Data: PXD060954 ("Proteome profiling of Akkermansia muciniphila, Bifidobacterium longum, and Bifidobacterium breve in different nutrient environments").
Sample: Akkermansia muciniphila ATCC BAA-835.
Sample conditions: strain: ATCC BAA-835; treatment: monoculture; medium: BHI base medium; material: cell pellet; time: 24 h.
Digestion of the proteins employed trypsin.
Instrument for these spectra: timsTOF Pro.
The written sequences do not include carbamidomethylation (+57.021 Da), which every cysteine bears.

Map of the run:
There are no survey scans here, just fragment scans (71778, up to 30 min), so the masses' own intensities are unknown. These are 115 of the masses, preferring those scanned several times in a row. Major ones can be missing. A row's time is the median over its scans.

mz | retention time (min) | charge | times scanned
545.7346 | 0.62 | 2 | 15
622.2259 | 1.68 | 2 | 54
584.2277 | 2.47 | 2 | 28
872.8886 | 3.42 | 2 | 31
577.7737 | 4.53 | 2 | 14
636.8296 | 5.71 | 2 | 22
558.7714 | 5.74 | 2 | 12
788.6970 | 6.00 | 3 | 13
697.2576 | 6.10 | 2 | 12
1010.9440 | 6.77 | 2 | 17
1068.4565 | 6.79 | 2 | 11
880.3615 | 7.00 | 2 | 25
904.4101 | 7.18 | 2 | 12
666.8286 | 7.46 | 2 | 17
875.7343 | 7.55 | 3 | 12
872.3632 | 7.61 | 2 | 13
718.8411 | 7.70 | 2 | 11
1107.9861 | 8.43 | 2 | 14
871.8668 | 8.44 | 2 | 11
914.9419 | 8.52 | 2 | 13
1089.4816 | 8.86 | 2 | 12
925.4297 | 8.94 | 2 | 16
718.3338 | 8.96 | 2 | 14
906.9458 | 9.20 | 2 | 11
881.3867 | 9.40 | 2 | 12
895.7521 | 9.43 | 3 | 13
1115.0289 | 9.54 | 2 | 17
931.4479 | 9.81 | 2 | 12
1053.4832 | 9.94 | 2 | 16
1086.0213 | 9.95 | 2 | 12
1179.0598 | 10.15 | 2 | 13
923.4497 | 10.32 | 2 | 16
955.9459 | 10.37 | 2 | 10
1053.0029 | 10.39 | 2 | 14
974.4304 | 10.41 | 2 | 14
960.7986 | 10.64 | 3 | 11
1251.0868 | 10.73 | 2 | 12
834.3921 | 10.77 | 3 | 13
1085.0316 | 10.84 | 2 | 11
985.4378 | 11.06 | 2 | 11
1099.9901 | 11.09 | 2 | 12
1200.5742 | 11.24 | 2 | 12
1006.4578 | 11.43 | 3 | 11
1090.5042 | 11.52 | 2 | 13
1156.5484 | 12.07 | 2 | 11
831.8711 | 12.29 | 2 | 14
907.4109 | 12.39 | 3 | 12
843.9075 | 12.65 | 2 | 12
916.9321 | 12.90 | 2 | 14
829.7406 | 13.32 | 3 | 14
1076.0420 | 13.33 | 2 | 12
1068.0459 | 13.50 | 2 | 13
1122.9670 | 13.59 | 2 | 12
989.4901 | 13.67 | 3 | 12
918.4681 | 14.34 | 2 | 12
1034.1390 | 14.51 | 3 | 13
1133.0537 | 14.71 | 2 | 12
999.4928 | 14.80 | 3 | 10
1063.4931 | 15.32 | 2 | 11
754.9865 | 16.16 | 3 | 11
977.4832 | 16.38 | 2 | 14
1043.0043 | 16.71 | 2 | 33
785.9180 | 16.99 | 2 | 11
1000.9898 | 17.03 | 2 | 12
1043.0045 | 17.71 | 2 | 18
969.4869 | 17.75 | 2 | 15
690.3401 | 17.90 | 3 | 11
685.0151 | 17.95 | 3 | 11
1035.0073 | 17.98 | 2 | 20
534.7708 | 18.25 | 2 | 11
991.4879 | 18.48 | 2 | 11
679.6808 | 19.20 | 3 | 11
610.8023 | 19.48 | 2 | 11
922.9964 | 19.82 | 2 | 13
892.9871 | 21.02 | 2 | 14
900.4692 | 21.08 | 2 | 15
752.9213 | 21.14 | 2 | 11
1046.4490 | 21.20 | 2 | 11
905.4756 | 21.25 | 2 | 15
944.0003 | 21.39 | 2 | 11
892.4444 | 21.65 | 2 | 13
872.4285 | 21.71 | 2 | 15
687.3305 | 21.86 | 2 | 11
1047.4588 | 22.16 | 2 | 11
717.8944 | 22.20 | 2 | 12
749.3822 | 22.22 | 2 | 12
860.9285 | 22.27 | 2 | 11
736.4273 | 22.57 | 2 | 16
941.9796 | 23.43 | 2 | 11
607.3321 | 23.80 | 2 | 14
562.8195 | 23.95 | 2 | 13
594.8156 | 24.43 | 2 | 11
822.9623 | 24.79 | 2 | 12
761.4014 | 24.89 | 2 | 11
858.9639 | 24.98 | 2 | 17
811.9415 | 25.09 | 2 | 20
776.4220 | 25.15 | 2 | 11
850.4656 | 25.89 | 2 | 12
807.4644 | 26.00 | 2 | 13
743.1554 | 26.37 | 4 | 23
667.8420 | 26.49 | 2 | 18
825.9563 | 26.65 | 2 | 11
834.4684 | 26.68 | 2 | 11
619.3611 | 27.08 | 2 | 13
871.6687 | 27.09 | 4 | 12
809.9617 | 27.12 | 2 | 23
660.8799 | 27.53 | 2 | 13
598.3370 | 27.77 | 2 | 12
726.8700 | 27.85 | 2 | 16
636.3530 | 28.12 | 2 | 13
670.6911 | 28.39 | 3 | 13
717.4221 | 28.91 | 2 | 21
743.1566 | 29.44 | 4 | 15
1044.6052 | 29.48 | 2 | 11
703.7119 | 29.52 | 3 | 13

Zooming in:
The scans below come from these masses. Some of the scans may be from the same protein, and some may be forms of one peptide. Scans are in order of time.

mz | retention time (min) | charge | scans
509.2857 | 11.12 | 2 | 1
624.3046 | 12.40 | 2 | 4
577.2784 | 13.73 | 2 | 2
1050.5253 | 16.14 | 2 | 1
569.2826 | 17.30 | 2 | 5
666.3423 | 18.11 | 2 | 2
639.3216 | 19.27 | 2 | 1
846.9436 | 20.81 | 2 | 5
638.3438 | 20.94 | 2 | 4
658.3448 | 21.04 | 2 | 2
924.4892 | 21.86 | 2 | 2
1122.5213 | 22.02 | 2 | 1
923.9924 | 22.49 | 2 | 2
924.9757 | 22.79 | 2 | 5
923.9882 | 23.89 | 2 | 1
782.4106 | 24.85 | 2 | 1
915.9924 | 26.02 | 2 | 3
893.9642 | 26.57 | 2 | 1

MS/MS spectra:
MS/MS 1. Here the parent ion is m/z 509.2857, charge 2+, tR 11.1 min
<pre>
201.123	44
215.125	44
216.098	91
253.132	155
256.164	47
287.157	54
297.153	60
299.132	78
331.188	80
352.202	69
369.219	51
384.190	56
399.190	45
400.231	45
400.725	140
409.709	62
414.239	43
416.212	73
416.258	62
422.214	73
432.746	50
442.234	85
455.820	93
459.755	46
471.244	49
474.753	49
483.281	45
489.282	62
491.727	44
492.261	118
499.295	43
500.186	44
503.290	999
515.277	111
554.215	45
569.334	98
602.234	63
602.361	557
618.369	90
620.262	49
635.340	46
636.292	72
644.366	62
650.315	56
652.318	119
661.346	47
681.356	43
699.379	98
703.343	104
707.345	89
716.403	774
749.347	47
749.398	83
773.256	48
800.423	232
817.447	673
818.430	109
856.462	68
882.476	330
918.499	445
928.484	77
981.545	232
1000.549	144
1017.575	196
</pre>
Call: VTTNVSLAGR - 0.99
Annotation: y4 at 416.26 | y5 at 503.29 | y6 at 602.36 | y7 at 716.40 | y8 at 817.45 | y9 at 918.50 | y9++ at 459.76 | b2 at 201.12 | b4 at 416.21 | b5 at 515.28 | y7-NH3 at 699.38 | y8-NH3 at 800.42 | y8-H2O++ at 400.23 | b4-NH3 at 399.19 | int. TN at 216.10

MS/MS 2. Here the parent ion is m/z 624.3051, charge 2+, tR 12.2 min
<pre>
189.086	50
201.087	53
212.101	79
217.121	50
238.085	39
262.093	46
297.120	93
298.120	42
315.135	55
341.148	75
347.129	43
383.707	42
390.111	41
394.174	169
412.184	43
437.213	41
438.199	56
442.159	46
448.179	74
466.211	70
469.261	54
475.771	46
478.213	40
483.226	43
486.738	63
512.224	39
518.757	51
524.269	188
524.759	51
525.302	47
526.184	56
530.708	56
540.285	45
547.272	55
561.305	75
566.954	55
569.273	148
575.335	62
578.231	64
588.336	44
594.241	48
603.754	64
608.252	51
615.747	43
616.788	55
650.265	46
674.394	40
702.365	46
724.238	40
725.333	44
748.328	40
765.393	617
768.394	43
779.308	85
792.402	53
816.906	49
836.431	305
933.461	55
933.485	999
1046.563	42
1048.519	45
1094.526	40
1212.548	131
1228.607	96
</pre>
Call: EANPAPVCVYK - 0.99
Annotation: y4 at 569.27 | y6 at 765.39 | y7 at 836.43 | y8 at 933.49 | y9++ at 524.27 | b2 at 201.09 | b3 at 315.14 | b4 at 412.18 | b5 at 483.23 | b3-H2O at 297.12 | b4-H2O at 394.17 | int. NP at 212.10

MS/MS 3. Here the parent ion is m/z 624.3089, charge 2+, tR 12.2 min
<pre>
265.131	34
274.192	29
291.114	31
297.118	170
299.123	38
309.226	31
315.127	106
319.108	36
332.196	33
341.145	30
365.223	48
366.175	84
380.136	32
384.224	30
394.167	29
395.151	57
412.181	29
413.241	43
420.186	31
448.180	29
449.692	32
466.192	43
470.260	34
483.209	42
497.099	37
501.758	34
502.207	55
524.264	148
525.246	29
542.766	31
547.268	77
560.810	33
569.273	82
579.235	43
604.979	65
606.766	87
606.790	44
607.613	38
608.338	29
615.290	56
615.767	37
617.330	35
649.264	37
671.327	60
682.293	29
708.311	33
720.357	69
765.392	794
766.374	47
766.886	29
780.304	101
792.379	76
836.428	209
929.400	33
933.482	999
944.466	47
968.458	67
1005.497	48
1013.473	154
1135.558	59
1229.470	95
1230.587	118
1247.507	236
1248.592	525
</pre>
Same precursor as scan 2 and at about the same time. Recurring here: scan 2's b3, b4, y4, y6, y7, y8 and y9++.
Call: EANPAPVCVYK - 0.99
Annotation: y4 at 569.27 | y6 at 765.39 | y7 at 836.43 | y8 at 933.48 | y9++ at 524.26 | b3 at 315.13 | b4 at 412.18 | b3-H2O at 297.12 | b4-H2O at 394.17 | b4-NH3 at 395.15 | b5-NH3 at 466.19 | int. PAPVC at 525.25

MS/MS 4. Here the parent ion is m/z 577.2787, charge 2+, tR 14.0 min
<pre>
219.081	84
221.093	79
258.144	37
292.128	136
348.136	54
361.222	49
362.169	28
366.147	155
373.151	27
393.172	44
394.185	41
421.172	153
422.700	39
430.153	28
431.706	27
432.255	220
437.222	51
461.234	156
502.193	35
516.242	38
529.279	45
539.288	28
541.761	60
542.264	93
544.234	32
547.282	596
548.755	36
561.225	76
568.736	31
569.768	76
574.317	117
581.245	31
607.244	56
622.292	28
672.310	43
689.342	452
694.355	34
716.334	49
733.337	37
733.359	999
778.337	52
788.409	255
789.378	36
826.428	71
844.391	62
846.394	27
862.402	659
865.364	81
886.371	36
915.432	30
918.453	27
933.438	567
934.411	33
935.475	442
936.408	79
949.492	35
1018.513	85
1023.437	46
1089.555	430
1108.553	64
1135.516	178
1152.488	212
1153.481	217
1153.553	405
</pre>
Call: AM[Oxidation]FVDIGQEK - 0.99
Annotation: y4 at 461.23 | y5 at 574.32 | y6 at 689.34 | y7 at 788.41 | y8 at 935.48 | y9++ at 541.76 | b2 at 219.08 | b3 at 366.15 | y2-H2O at 258.14 | y6-NH3 at 672.31 | y8-NH3 at 918.45 | y9-CH4SO at 1018.51 | b3-H2O at 348.14 | b5-CH4SO at 516.24 | precursor at 1153.55 | int. FVD at 362.17

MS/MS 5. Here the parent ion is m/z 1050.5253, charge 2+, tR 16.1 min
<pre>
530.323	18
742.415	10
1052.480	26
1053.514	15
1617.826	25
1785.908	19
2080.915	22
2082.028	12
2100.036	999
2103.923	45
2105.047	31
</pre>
Call: EANPAPVCVYKEPDLIER - 0.60
Annotation: y4 at 530.32 | y6 at 742.42 | y13 at 1617.83 | y15 at 1785.91 | precursor at 2100.04

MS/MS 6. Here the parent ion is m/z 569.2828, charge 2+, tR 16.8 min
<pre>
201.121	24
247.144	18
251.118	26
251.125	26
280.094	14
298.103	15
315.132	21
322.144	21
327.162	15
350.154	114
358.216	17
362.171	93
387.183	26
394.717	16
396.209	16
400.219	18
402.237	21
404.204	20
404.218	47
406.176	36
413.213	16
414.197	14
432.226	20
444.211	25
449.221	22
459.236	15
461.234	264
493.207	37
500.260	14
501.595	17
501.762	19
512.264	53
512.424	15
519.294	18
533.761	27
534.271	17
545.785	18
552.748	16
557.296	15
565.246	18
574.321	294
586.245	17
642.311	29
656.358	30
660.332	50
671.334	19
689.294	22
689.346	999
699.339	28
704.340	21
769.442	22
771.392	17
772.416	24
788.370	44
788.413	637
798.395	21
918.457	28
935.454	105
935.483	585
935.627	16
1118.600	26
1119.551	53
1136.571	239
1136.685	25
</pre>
Against scan 4, the neutral mass is about 15.99 Da lighter. Recurring here: scan 4's y4, y5, y6, y7 and y8. Moved by the same mass, divided by the ion's charge: scan 4's b3 to 350.15, y9++ to 533.76.
Call: AMFVDIGQEK - 0.99
Annotation: y3 at 404.22 | y4 at 461.23 | y5 at 574.32 | y6 at 689.35 | y7 at 788.41 | y7++ at 394.72 | y8 at 935.48 | y9++ at 533.76 | b3 at 350.15 | b4 at 449.22 | y3-NH3 at 387.18 | y4-NH3 at 444.21 | y5-NH3 at 557.30 | y6-H2O at 671.33 | y7-NH3 at 771.39 | y8-NH3 at 918.46 | y8-H2O++ at 459.24 | int. FV at 247.14 | int. GQE at 315.13 | int. FVD at 362.17 | int. DIGQ at 414.20

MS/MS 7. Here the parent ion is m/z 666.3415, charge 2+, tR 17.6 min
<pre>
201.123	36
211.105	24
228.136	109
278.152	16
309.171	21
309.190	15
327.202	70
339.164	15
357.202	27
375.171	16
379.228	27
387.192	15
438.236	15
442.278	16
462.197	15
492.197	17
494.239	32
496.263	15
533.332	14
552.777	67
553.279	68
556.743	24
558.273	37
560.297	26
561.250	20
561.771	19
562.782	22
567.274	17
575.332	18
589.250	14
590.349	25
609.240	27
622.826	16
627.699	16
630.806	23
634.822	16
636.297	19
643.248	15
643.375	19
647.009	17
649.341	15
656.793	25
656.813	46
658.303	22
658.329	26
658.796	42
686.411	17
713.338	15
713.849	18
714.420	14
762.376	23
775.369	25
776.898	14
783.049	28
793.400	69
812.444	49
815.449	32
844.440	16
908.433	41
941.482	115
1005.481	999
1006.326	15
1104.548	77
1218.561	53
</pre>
Call: LNVPDGM[Oxidation]GIIMR - 0.55 or LNVPDGMGIIM[Oxidation]R - 0.35
Annotation for the leading candidate: y7 at 793.40 | y8 at 908.43 | y9 at 1005.48 | y10 at 1104.55 | y10++ at 552.78 | b2 at 228.14 | b3 at 327.20 | y9-CH4SO at 941.48 | y9-H2O++ at 494.24 | b2-NH3 at 211.11 | b3-H2O at 309.19 | int. GM[Oxidation]GI at 375.17 | y10++ isotope at 553.28

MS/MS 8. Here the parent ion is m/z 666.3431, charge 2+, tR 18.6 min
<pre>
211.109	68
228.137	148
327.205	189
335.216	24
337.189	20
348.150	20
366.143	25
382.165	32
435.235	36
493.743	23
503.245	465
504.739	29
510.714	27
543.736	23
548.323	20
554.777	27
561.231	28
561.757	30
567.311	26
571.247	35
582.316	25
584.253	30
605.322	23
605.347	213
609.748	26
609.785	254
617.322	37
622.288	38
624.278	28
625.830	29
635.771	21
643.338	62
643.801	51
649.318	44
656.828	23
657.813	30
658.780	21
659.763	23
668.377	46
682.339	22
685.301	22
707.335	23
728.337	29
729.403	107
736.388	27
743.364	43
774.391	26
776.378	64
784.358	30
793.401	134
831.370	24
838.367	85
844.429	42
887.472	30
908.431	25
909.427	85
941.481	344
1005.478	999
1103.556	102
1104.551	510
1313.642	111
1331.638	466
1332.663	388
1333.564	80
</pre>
Call: LNVPDGMGIIM[Oxidation]R - 0.99
Annotation: y3 at 435.24 | y4 at 548.32 | y5 at 605.35 | y6 at 736.39 | y7 at 793.40 | y8 at 908.43 | y9 at 1005.48 | y9++ at 503.25 | y10 at 1104.55 | b2 at 228.14 | b3 at 327.21 | b8 at 784.36 | y7-CH4SO at 729.40 | y7-NH3 at 776.38 | y8-CH4SO at 844.43 | y9-CH4SO at 941.48 | b2-NH3 at 211.11

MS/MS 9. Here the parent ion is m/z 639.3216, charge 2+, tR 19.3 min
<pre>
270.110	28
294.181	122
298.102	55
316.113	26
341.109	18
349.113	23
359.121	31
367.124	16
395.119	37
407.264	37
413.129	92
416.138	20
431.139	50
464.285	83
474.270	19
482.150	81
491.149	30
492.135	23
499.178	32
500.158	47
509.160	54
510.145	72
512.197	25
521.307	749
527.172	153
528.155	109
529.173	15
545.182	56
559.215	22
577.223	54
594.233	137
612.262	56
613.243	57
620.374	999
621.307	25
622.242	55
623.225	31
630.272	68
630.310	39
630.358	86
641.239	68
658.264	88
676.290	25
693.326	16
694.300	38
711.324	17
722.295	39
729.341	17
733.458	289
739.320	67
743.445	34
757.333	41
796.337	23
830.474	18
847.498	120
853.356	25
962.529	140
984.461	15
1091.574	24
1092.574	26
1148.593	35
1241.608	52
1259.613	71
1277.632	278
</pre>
Call: EGEDNIVGGIFK - 0.99
Annotation: y2 at 294.18 | y3 at 407.26 | y4 at 464.29 | y5 at 521.31 | y6 at 620.37 | y7 at 733.46 | y8 at 847.50 | y9 at 962.53 | y10 at 1091.57 | y11 at 1148.59 | b3 at 316.11 | b4 at 431.14 | b5 at 545.18 | b6 at 658.26 | b7 at 757.33 | b10 at 984.46 | y8-NH3 at 830.47 | b3-H2O at 298.10 | b4-H2O at 413.13 | b5-H2O at 527.17 | b5-NH3 at 528.16 | b6-NH3 at 641.24 | b7-H2O at 739.32 | a6 at 630.27 | a7 at 729.34 | precursor-H2O++ at 630.31 | precursor at 1277.63 | int. EDN-H2O at 341.11 | int. EDN at 359.12 | int. GEDN at 416.14 | y10 isotope at 1092.57

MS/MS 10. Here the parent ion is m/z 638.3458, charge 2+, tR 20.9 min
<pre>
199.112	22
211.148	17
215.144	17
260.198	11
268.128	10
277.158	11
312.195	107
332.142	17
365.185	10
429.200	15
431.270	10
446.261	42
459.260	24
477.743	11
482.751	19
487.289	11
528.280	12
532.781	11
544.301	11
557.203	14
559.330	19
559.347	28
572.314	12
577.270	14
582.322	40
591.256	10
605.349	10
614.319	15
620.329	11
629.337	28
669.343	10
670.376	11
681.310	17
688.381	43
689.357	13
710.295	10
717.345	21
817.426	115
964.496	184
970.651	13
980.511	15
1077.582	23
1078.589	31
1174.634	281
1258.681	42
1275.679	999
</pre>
Call: TPIFEELGIEK - 0.99
Annotation: y4 at 446.26 | y5 at 559.35 | y6 at 688.38 | y7 at 817.43 | y8 at 964.50 | y8++ at 482.75 | y9 at 1077.58 | y10 at 1174.63 | b3 at 312.20 | b4 at 459.26 | b6 at 717.35 | y6-H2O at 670.38 | precursor-H2O++ at 629.34 | precursor at 1275.68 | int. EELG at 429.20 | y9 isotope at 1078.59

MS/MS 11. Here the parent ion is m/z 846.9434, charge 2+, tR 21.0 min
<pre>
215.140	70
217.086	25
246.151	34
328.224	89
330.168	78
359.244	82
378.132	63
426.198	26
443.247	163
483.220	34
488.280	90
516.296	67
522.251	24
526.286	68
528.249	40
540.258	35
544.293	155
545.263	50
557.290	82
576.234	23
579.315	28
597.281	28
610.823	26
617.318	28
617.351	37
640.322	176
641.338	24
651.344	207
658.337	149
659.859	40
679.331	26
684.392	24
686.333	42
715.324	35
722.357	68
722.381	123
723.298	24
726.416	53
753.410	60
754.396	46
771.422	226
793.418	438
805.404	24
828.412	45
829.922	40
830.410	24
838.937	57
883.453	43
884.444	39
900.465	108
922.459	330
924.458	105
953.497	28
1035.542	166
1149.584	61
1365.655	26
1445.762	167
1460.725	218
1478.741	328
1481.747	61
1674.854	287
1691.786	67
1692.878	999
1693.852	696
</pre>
Call: TILDTNLEAAYEIAR - 0.99
Annotation: y4 at 488.28 | y5 at 651.34 | y6 at 722.38 | y7 at 793.42 | y8 at 922.46 | y9 at 1035.54 | y10 at 1149.58 | y12 at 1365.66 | y13 at 1478.74 | b2 at 215.14 | b3 at 328.22 | b4 at 443.25 | b5 at 544.29 | b6 at 658.34 | b7 at 771.42 | b8 at 900.47 | y13-H2O at 1460.73 | b5-H2O at 526.29 | b6-H2O at 640.32 | b7-H2O at 753.41 | b7-NH3 at 754.40 | b9-H2O at 953.50 | precursor at 1692.88

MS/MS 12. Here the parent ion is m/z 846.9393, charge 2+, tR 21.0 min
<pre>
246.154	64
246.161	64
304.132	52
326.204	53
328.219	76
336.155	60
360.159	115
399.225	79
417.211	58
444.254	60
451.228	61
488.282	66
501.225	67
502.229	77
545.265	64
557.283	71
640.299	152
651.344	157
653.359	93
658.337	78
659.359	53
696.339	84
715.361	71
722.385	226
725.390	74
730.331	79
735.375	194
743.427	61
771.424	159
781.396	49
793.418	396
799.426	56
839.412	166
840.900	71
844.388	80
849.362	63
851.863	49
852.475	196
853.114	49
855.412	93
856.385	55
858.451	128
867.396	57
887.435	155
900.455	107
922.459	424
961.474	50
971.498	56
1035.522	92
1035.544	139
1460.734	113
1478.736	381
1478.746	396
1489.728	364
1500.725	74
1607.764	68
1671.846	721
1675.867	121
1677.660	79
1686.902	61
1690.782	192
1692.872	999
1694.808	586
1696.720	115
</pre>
Same precursor as scan 11 and at about the same time. The peaks in common include scan 11's b8, y4, y5, y6, y7, y8, y9 and y13.
Call: TILDTNLEAAYEIAR - 0.99
Annotation: y2 at 246.15 | y4 at 488.28 | y5 at 651.34 | y6 at 722.39 | y7 at 793.42 | y8 at 922.46 | y9 at 1035.54 | y13 at 1478.75 | b3 at 328.22 | b6 at 658.34 | b7 at 771.42 | b8 at 900.46 | b9 at 971.50 | y13-H2O at 1460.73 | a7 at 743.43 | precursor at 1692.87

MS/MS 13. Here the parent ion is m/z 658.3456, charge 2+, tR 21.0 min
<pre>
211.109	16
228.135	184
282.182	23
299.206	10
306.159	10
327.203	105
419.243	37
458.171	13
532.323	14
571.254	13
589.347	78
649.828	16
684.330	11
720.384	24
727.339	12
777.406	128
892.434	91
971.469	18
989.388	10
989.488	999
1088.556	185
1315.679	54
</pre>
Against scan 8, this peptide measures about 16.00 Da lighter. Recurring here: that scan's b2 and b3. Shifted by that mass: that scan's y3 to 419.24, y4 to 532.32, y5 to 589.35, y6 to 720.38, y7 to 777.41.
Call: LNVPDGMGIIMR - 0.99
Annotation: y2 at 306.16 | y3 at 419.24 | y4 at 532.32 | y5 at 589.35 | y6 at 720.38 | y7 at 777.41 | y8 at 892.43 | y9 at 989.49 | y10 at 1088.56 | b2 at 228.14 | b3 at 327.20 | b7 at 727.34 | y9-H2O at 971.47 | b2-NH3 at 211.11 | a3 at 299.21 | precursor-NH3++ at 649.83 | precursor at 1315.68 | int. PDGMG at 458.17 | int. PDGMGI at 571.25

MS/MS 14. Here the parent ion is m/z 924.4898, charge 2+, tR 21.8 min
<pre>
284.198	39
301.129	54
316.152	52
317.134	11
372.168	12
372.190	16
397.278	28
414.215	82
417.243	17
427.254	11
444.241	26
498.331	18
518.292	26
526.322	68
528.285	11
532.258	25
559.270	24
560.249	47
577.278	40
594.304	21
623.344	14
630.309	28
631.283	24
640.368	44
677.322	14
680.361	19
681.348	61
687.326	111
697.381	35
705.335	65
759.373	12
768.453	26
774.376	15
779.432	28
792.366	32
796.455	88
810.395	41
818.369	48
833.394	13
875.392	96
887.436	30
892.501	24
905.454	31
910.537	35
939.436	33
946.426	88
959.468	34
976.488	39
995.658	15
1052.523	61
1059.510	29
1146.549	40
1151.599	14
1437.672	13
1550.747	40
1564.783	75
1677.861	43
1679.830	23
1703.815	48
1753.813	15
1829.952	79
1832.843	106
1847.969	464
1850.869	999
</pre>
Call: VALLENGVLEEYTIER - 0.99
Annotation: y3 at 417.24 | y4 at 518.29 | y5 at 681.35 | y6 at 810.40 | y7 at 939.44 | y8 at 1052.52 | y9 at 1151.60 | y13 at 1564.78 | y14 at 1677.86 | b3 at 284.20 | b4 at 397.28 | b5 at 526.32 | b6 at 640.37 | b7 at 697.38 | b8 at 796.46 | y13-NH3++ at 774.38 | b6-NH3 at 623.34 | b7-NH3 at 680.36 | b8-NH3 at 779.43 | b9-NH3 at 892.50 | a5 at 498.33 | precursor at 1847.97 | int. ALLE at 427.25

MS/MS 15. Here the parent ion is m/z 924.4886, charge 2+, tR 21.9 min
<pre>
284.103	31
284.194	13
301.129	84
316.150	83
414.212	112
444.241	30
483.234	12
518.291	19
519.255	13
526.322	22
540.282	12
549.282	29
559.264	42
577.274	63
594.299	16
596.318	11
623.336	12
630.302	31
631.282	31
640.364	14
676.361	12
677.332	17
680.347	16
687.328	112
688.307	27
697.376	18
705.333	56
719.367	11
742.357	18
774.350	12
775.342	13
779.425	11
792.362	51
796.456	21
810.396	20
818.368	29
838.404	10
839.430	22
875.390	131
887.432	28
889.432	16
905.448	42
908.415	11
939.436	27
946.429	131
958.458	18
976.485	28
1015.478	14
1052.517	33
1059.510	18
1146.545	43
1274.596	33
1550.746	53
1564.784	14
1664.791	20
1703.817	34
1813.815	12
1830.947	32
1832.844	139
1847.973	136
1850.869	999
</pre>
The same precursor as scan 14 and at about the same time. The peaks in common include that scan's b6, b7, b8, y4, y6, y7, y8 and y13.
Call: VALLENGVLEEYTIER - 0.90
Annotation: y4 at 518.29 | y6 at 810.40 | y7 at 939.44 | y8 at 1052.52 | y13 at 1564.78 | y14++ at 839.43 | b3 at 284.19 | b5 at 526.32 | b6 at 640.36 | b7 at 697.38 | b8 at 796.46 | b6-NH3 at 623.34 | b8-NH3 at 779.43 | precursor at 1847.97

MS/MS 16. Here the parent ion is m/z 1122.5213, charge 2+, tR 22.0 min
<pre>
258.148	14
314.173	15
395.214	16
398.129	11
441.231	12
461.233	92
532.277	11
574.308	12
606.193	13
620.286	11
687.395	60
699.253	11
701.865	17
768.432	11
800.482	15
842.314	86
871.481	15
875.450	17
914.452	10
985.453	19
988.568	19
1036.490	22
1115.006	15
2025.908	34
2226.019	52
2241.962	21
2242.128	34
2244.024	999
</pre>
Call: AFGFGSCDPMEGSTIIINAEK - 0.90
Annotation: y4 at 461.23 | y6 at 687.40 | y7 at 800.48 | y9 at 988.57 | y13++ at 701.87 | y19 at 2025.91 | b8 at 842.31 | y2-H2O at 258.15 | precursor at 2244.02

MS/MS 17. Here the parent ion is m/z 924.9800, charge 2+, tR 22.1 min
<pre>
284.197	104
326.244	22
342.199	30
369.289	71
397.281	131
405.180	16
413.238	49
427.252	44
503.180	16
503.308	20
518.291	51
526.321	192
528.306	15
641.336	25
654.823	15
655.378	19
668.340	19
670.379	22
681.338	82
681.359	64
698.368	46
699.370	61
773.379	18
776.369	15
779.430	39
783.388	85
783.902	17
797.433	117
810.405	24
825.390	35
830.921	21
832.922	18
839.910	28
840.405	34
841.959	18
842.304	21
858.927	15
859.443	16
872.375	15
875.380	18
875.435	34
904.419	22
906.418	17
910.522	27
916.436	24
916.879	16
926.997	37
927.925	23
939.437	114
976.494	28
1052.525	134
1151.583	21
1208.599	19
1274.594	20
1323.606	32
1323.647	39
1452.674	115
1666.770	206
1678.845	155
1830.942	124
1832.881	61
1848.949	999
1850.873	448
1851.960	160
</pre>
Relative to scan 14, this peptide measures about 0.98 Da heavier. Shared peaks include that scan's b4, b5, y4, y5, y6, y7, y8 and y9. Shifted by that mass: that scan's b7 to 698.37, b8 to 797.43, y14 to 1678.85.
Call: VALLEN[Deamidated]GVLEEYTIER - 0.99
Annotation: y4 at 518.29 | y5 at 681.36 | y6 at 810.41 | y7 at 939.44 | y8 at 1052.53 | y9 at 1151.58 | y10 at 1208.60 | y11 at 1323.65 | y12 at 1452.67 | y13++ at 783.39 | y14 at 1678.85 | y15++ at 875.44 | b3 at 284.20 | b4 at 397.28 | b5 at 526.32 | b7 at 698.37 | b8 at 797.43 | b9 at 910.52 | y14-H2O++ at 830.92 | b7-NH3 at 681.34 | b8-H2O at 779.43 | a7 at 670.38 | precursor at 1848.95 | int. VLE at 342.20 | int. ALLE at 427.25

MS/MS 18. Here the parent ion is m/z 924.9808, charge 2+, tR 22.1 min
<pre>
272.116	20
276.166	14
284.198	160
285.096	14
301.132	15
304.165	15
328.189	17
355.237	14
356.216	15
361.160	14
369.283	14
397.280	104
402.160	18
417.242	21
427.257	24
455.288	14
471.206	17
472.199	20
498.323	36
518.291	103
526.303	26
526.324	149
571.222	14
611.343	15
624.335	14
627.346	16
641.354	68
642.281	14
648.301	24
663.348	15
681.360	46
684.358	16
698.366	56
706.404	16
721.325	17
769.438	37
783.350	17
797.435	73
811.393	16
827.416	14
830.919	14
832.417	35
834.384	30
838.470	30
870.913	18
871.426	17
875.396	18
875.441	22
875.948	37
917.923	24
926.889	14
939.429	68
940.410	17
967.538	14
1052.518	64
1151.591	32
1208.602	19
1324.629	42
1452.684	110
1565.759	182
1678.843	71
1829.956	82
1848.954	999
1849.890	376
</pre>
Same precursor as scan 17 and at about the same time. The peaks in common include scan 17's y5, y7, y8, y9, y10, y12, y14 and y15++.
Call: VALLEN[Deamidated]GVLEEYTIER - 0.99
Annotation: y2 at 304.17 | y3 at 417.24 | y4 at 518.29 | y5 at 681.36 | y7 at 939.43 | y8 at 1052.52 | y9 at 1151.59 | y10 at 1208.60 | y12 at 1452.68 | y13 at 1565.76 | y14 at 1678.84 | y15++ at 875.44 | b3 at 284.20 | b4 at 397.28 | b5 at 526.32 | b6 at 641.35 | b7 at 698.37 | b8 at 797.44 | y5-H2O at 663.35 | y14-H2O++ at 830.92 | b6-NH3 at 624.34 | a4 at 369.28 | a5 at 498.32 | a8 at 769.44 | precursor at 1848.95 | int. LLE at 356.22 | y15++ isotope at 875.95

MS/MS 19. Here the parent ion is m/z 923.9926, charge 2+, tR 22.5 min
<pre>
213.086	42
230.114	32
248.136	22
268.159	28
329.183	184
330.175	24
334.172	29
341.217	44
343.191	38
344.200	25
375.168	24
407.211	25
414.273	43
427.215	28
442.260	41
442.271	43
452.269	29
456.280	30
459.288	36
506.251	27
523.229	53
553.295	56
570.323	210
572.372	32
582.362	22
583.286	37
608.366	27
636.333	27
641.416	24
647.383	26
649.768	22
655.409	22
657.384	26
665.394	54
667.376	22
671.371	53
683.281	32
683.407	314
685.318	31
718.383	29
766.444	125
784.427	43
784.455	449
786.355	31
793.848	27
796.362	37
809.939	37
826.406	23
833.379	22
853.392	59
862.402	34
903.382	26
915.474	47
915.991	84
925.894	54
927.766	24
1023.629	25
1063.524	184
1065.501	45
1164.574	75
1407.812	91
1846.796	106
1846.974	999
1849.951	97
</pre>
Call: TQVLQITPIGLM[Oxidation]EMTR - 0.85 or TQVLQITPIGLMEM[Oxidation]TR - 0.10
Annotation for the leading candidate: y3 at 407.21 | y5 at 683.28 | y6 at 796.36 | y7 at 853.39 | y9 at 1063.52 | y10 at 1164.57 | b2 at 230.11 | b3 at 329.18 | b4 at 442.27 | b5 at 570.32 | b6 at 683.41 | b7 at 784.46 | b2-NH3 at 213.09 | b5-NH3 at 553.30 | b6-H2O at 665.39 | b7-H2O at 766.44 | a4 at 414.27 | a6 at 655.41 | precursor-NH3++ at 915.47 | precursor at 1846.97 | int. QVL at 341.22 | int. LQIT at 456.28

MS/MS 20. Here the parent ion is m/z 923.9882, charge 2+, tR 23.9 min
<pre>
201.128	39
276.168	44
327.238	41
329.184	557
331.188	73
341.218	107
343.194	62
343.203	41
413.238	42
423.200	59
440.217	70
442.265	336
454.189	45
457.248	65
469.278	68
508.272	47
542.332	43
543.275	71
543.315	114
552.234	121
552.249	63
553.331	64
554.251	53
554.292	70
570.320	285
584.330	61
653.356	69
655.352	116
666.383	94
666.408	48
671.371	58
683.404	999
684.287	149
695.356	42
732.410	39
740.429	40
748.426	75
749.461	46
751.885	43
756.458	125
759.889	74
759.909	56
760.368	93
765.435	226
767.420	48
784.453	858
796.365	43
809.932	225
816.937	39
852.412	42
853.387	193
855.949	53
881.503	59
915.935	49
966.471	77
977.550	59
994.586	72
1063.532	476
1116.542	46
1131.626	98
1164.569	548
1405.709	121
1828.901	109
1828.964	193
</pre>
Same precursor as scan 19. A modification may sit on another residue here, which would move the fragments between the two sites. Shared peaks include that scan's b4, b5, b6, b7, y6, y7, y9 and y10.
Call: TQVLQITPIGLMEM[Oxidation]TR - 0.98
Annotation: y2 at 276.17 | y3 at 423.20 | y4 at 552.25 | y6 at 796.37 | y7 at 853.39 | y8 at 966.47 | y9 at 1063.53 | y10 at 1164.57 | y12 at 1405.71 | y13++ at 759.91 | b3 at 329.18 | b4 at 442.27 | b5 at 570.32 | b6 at 683.40 | b7 at 784.45 | b8 at 881.50 | b9 at 994.59 | b6-NH3 at 666.38 | b7-NH3 at 767.42 | b9-NH3 at 977.55 | a7 at 756.46 | int. QVL at 341.22 | int. QIT at 343.19 | int. QVLQ at 469.28

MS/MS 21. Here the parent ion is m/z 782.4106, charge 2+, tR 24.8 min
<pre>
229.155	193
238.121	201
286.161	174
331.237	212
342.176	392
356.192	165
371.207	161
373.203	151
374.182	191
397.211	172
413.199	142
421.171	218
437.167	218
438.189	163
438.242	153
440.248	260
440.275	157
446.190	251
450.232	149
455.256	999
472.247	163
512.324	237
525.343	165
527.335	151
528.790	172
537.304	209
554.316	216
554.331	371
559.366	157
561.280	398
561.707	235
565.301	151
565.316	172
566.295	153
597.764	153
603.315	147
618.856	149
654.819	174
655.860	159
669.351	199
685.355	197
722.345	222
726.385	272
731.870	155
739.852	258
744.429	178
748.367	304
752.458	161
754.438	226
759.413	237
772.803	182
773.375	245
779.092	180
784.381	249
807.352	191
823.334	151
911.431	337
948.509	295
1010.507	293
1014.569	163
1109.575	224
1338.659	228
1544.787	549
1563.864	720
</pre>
Call: NIGGLVVVDFIDM[Oxidation]R - 0.90
Annotation: y7 at 911.43 | y8 at 1010.51 | y9 at 1109.58 | b4 at 342.18 | b5 at 455.26 | b6 at 554.33 | b8 at 752.46 | b10 at 1014.57 | y6-CH4SO at 748.37 | y10-NH3++ at 603.32 | b5-NH3 at 438.24 | b6-NH3 at 537.30

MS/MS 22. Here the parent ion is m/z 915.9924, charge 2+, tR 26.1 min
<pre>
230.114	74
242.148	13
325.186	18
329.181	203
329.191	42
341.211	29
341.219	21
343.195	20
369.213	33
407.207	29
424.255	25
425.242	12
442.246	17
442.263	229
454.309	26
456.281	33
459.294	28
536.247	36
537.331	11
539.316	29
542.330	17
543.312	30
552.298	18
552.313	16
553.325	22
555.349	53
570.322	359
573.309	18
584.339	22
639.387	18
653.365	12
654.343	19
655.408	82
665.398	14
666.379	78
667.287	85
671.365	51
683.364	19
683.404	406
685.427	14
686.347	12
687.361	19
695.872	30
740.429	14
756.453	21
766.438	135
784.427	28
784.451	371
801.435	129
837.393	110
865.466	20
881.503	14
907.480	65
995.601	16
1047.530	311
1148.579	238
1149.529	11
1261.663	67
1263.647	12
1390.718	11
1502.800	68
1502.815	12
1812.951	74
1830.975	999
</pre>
Relative to scan 20, this peptide measures about 15.99 Da lighter. Shared peaks include that scan's b3, b4, b5, b6, b7 and b8. Shifted by that mass: scan 20's y3 to 407.21, y4 to 536.25, y7 to 837.39, y9 to 1047.53, y10 to 1148.58.
Call: TQVLQITPIGLMEMTR - 0.99
Annotation: y3 at 407.21 | y4 at 536.25 | y5 at 667.29 | y7 at 837.39 | y9 at 1047.53 | y10 at 1148.58 | y11 at 1261.66 | y13 at 1502.80 | y14++ at 801.44 | y15++ at 865.47 | b2 at 230.11 | b3 at 329.18 | b4 at 442.26 | b5 at 570.32 | b6 at 683.40 | b7 at 784.45 | b8 at 881.50 | b4-H2O at 424.26 | b4-NH3 at 425.24 | b5-H2O at 552.31 | b6-H2O at 665.40 | b6-NH3 at 666.38 | b7-H2O at 766.44 | a5 at 542.33 | a6 at 655.41 | a7 at 756.45 | precursor-NH3++ at 907.48 | precursor at 1830.98 | int. LQ at 242.15 | int. QIT-H2O at 325.19 | int. QVL at 341.22 | int. QIT at 343.20 | int. TPIG at 369.21 | int. LQIT at 456.28

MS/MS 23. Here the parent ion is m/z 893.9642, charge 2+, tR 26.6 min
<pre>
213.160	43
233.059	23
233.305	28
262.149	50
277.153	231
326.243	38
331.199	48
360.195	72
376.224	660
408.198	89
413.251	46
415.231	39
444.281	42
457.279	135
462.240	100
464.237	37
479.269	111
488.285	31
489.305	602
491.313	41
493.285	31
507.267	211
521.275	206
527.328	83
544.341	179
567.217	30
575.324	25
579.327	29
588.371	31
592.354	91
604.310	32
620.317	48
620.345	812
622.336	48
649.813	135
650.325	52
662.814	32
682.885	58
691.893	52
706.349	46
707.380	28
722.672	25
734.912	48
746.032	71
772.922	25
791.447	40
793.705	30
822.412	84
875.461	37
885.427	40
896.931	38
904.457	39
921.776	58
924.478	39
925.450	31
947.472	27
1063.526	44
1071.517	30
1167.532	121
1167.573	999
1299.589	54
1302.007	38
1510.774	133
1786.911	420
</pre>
Call: YLVLMPFTDQFGISR - 0.99
Annotation: y2 at 262.15 | y5 at 579.33 | y6 at 707.38 | y7 at 822.41 | y8++ at 462.24 | y10 at 1167.57 | y11++ at 649.81 | y12++ at 706.35 | y13 at 1510.77 | b2 at 277.15 | b3 at 376.22 | b4 at 489.31 | b5 at 620.35 | y4-NH3 at 415.23 | a5 at 592.35 | precursor at 1786.91 | int. LV at 213.16 | int. LVL at 326.24

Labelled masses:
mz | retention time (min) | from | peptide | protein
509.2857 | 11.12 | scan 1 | VTTNVSLAGR | Ribonuclease G (A0A2N8I1Y1)
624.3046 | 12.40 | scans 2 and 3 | EANPAPVCVYK | Ribonuclease G (A0A2N8I1Y1)
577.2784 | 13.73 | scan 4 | AM[Oxidation]FVDIGQEK | Ribonuclease G (A0A2N8I1Y1)
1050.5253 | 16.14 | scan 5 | EANPAPVCVYKEPDLIER (uncertain) | Ribonuclease G (A0A2N8I1Y1), if the peptide is right
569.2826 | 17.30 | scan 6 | AMFVDIGQEK | Ribonuclease G (A0A2N8I1Y1)
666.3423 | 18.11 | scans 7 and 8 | LNVPDGMGIIM[Oxidation]R | Ribonuclease G (A0A2N8I1Y1)
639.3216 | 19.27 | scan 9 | EGEDNIVGGIFK | Ribonuclease G (A0A2N8I1Y1)
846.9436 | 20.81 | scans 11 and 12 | TILDTNLEAAYEIAR | Ribonuclease G (A0A2N8I1Y1)
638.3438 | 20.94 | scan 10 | TPIFEELGIEK | Ribonuclease G (A0A2N8I1Y1)
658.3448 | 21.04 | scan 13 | LNVPDGMGIIMR | Ribonuclease G (A0A2N8I1Y1)
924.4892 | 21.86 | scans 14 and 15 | VALLENGVLEEYTIER | Ribonuclease G (A0A2N8I1Y1)
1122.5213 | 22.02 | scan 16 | AFGFGSCDPMEGSTIIINAEK | Ribonuclease G (A0A2N8I1Y1)
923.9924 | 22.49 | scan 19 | TQVLQITPIGLM[Oxidation]EMTR (site uncertain) | Ribonuclease G (A0A2N8I1Y1)
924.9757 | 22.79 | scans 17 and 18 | VALLEN[Deamidated]GVLEEYTIER | Ribonuclease G (A0A2N8I1Y1)
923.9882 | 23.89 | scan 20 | TQVLQITPIGLMEM[Oxidation]TR | Ribonuclease G (A0A2N8I1Y1)
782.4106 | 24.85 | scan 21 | NIGGLVVVDFIDM[Oxidation]R | Ribonuclease G (A0A2N8I1Y1)
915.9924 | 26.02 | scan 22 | TQVLQITPIGLMEMTR | Ribonuclease G (A0A2N8I1Y1)
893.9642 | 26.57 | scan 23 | YLVLMPFTDQFGISR | Ribonuclease G (A0A2N8I1Y1)

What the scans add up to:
- Scans 1, 2, 3, 4, 6, 7, 8, 9, 10, 11, 12, 13, 14, 15, 16, 17, 18, 19, 20, 21, 22 and 23: 12 peptides of Ribonuclease G (CXT95_07450, A0A2N8I1Y1). These scans cover residues 8-28, 33-60, 72-81, 146-170, 188-199, 229-239, 292-302, 347-361, 367-380 and 403-418 of its 531 residues. Scan 5 may belong here too.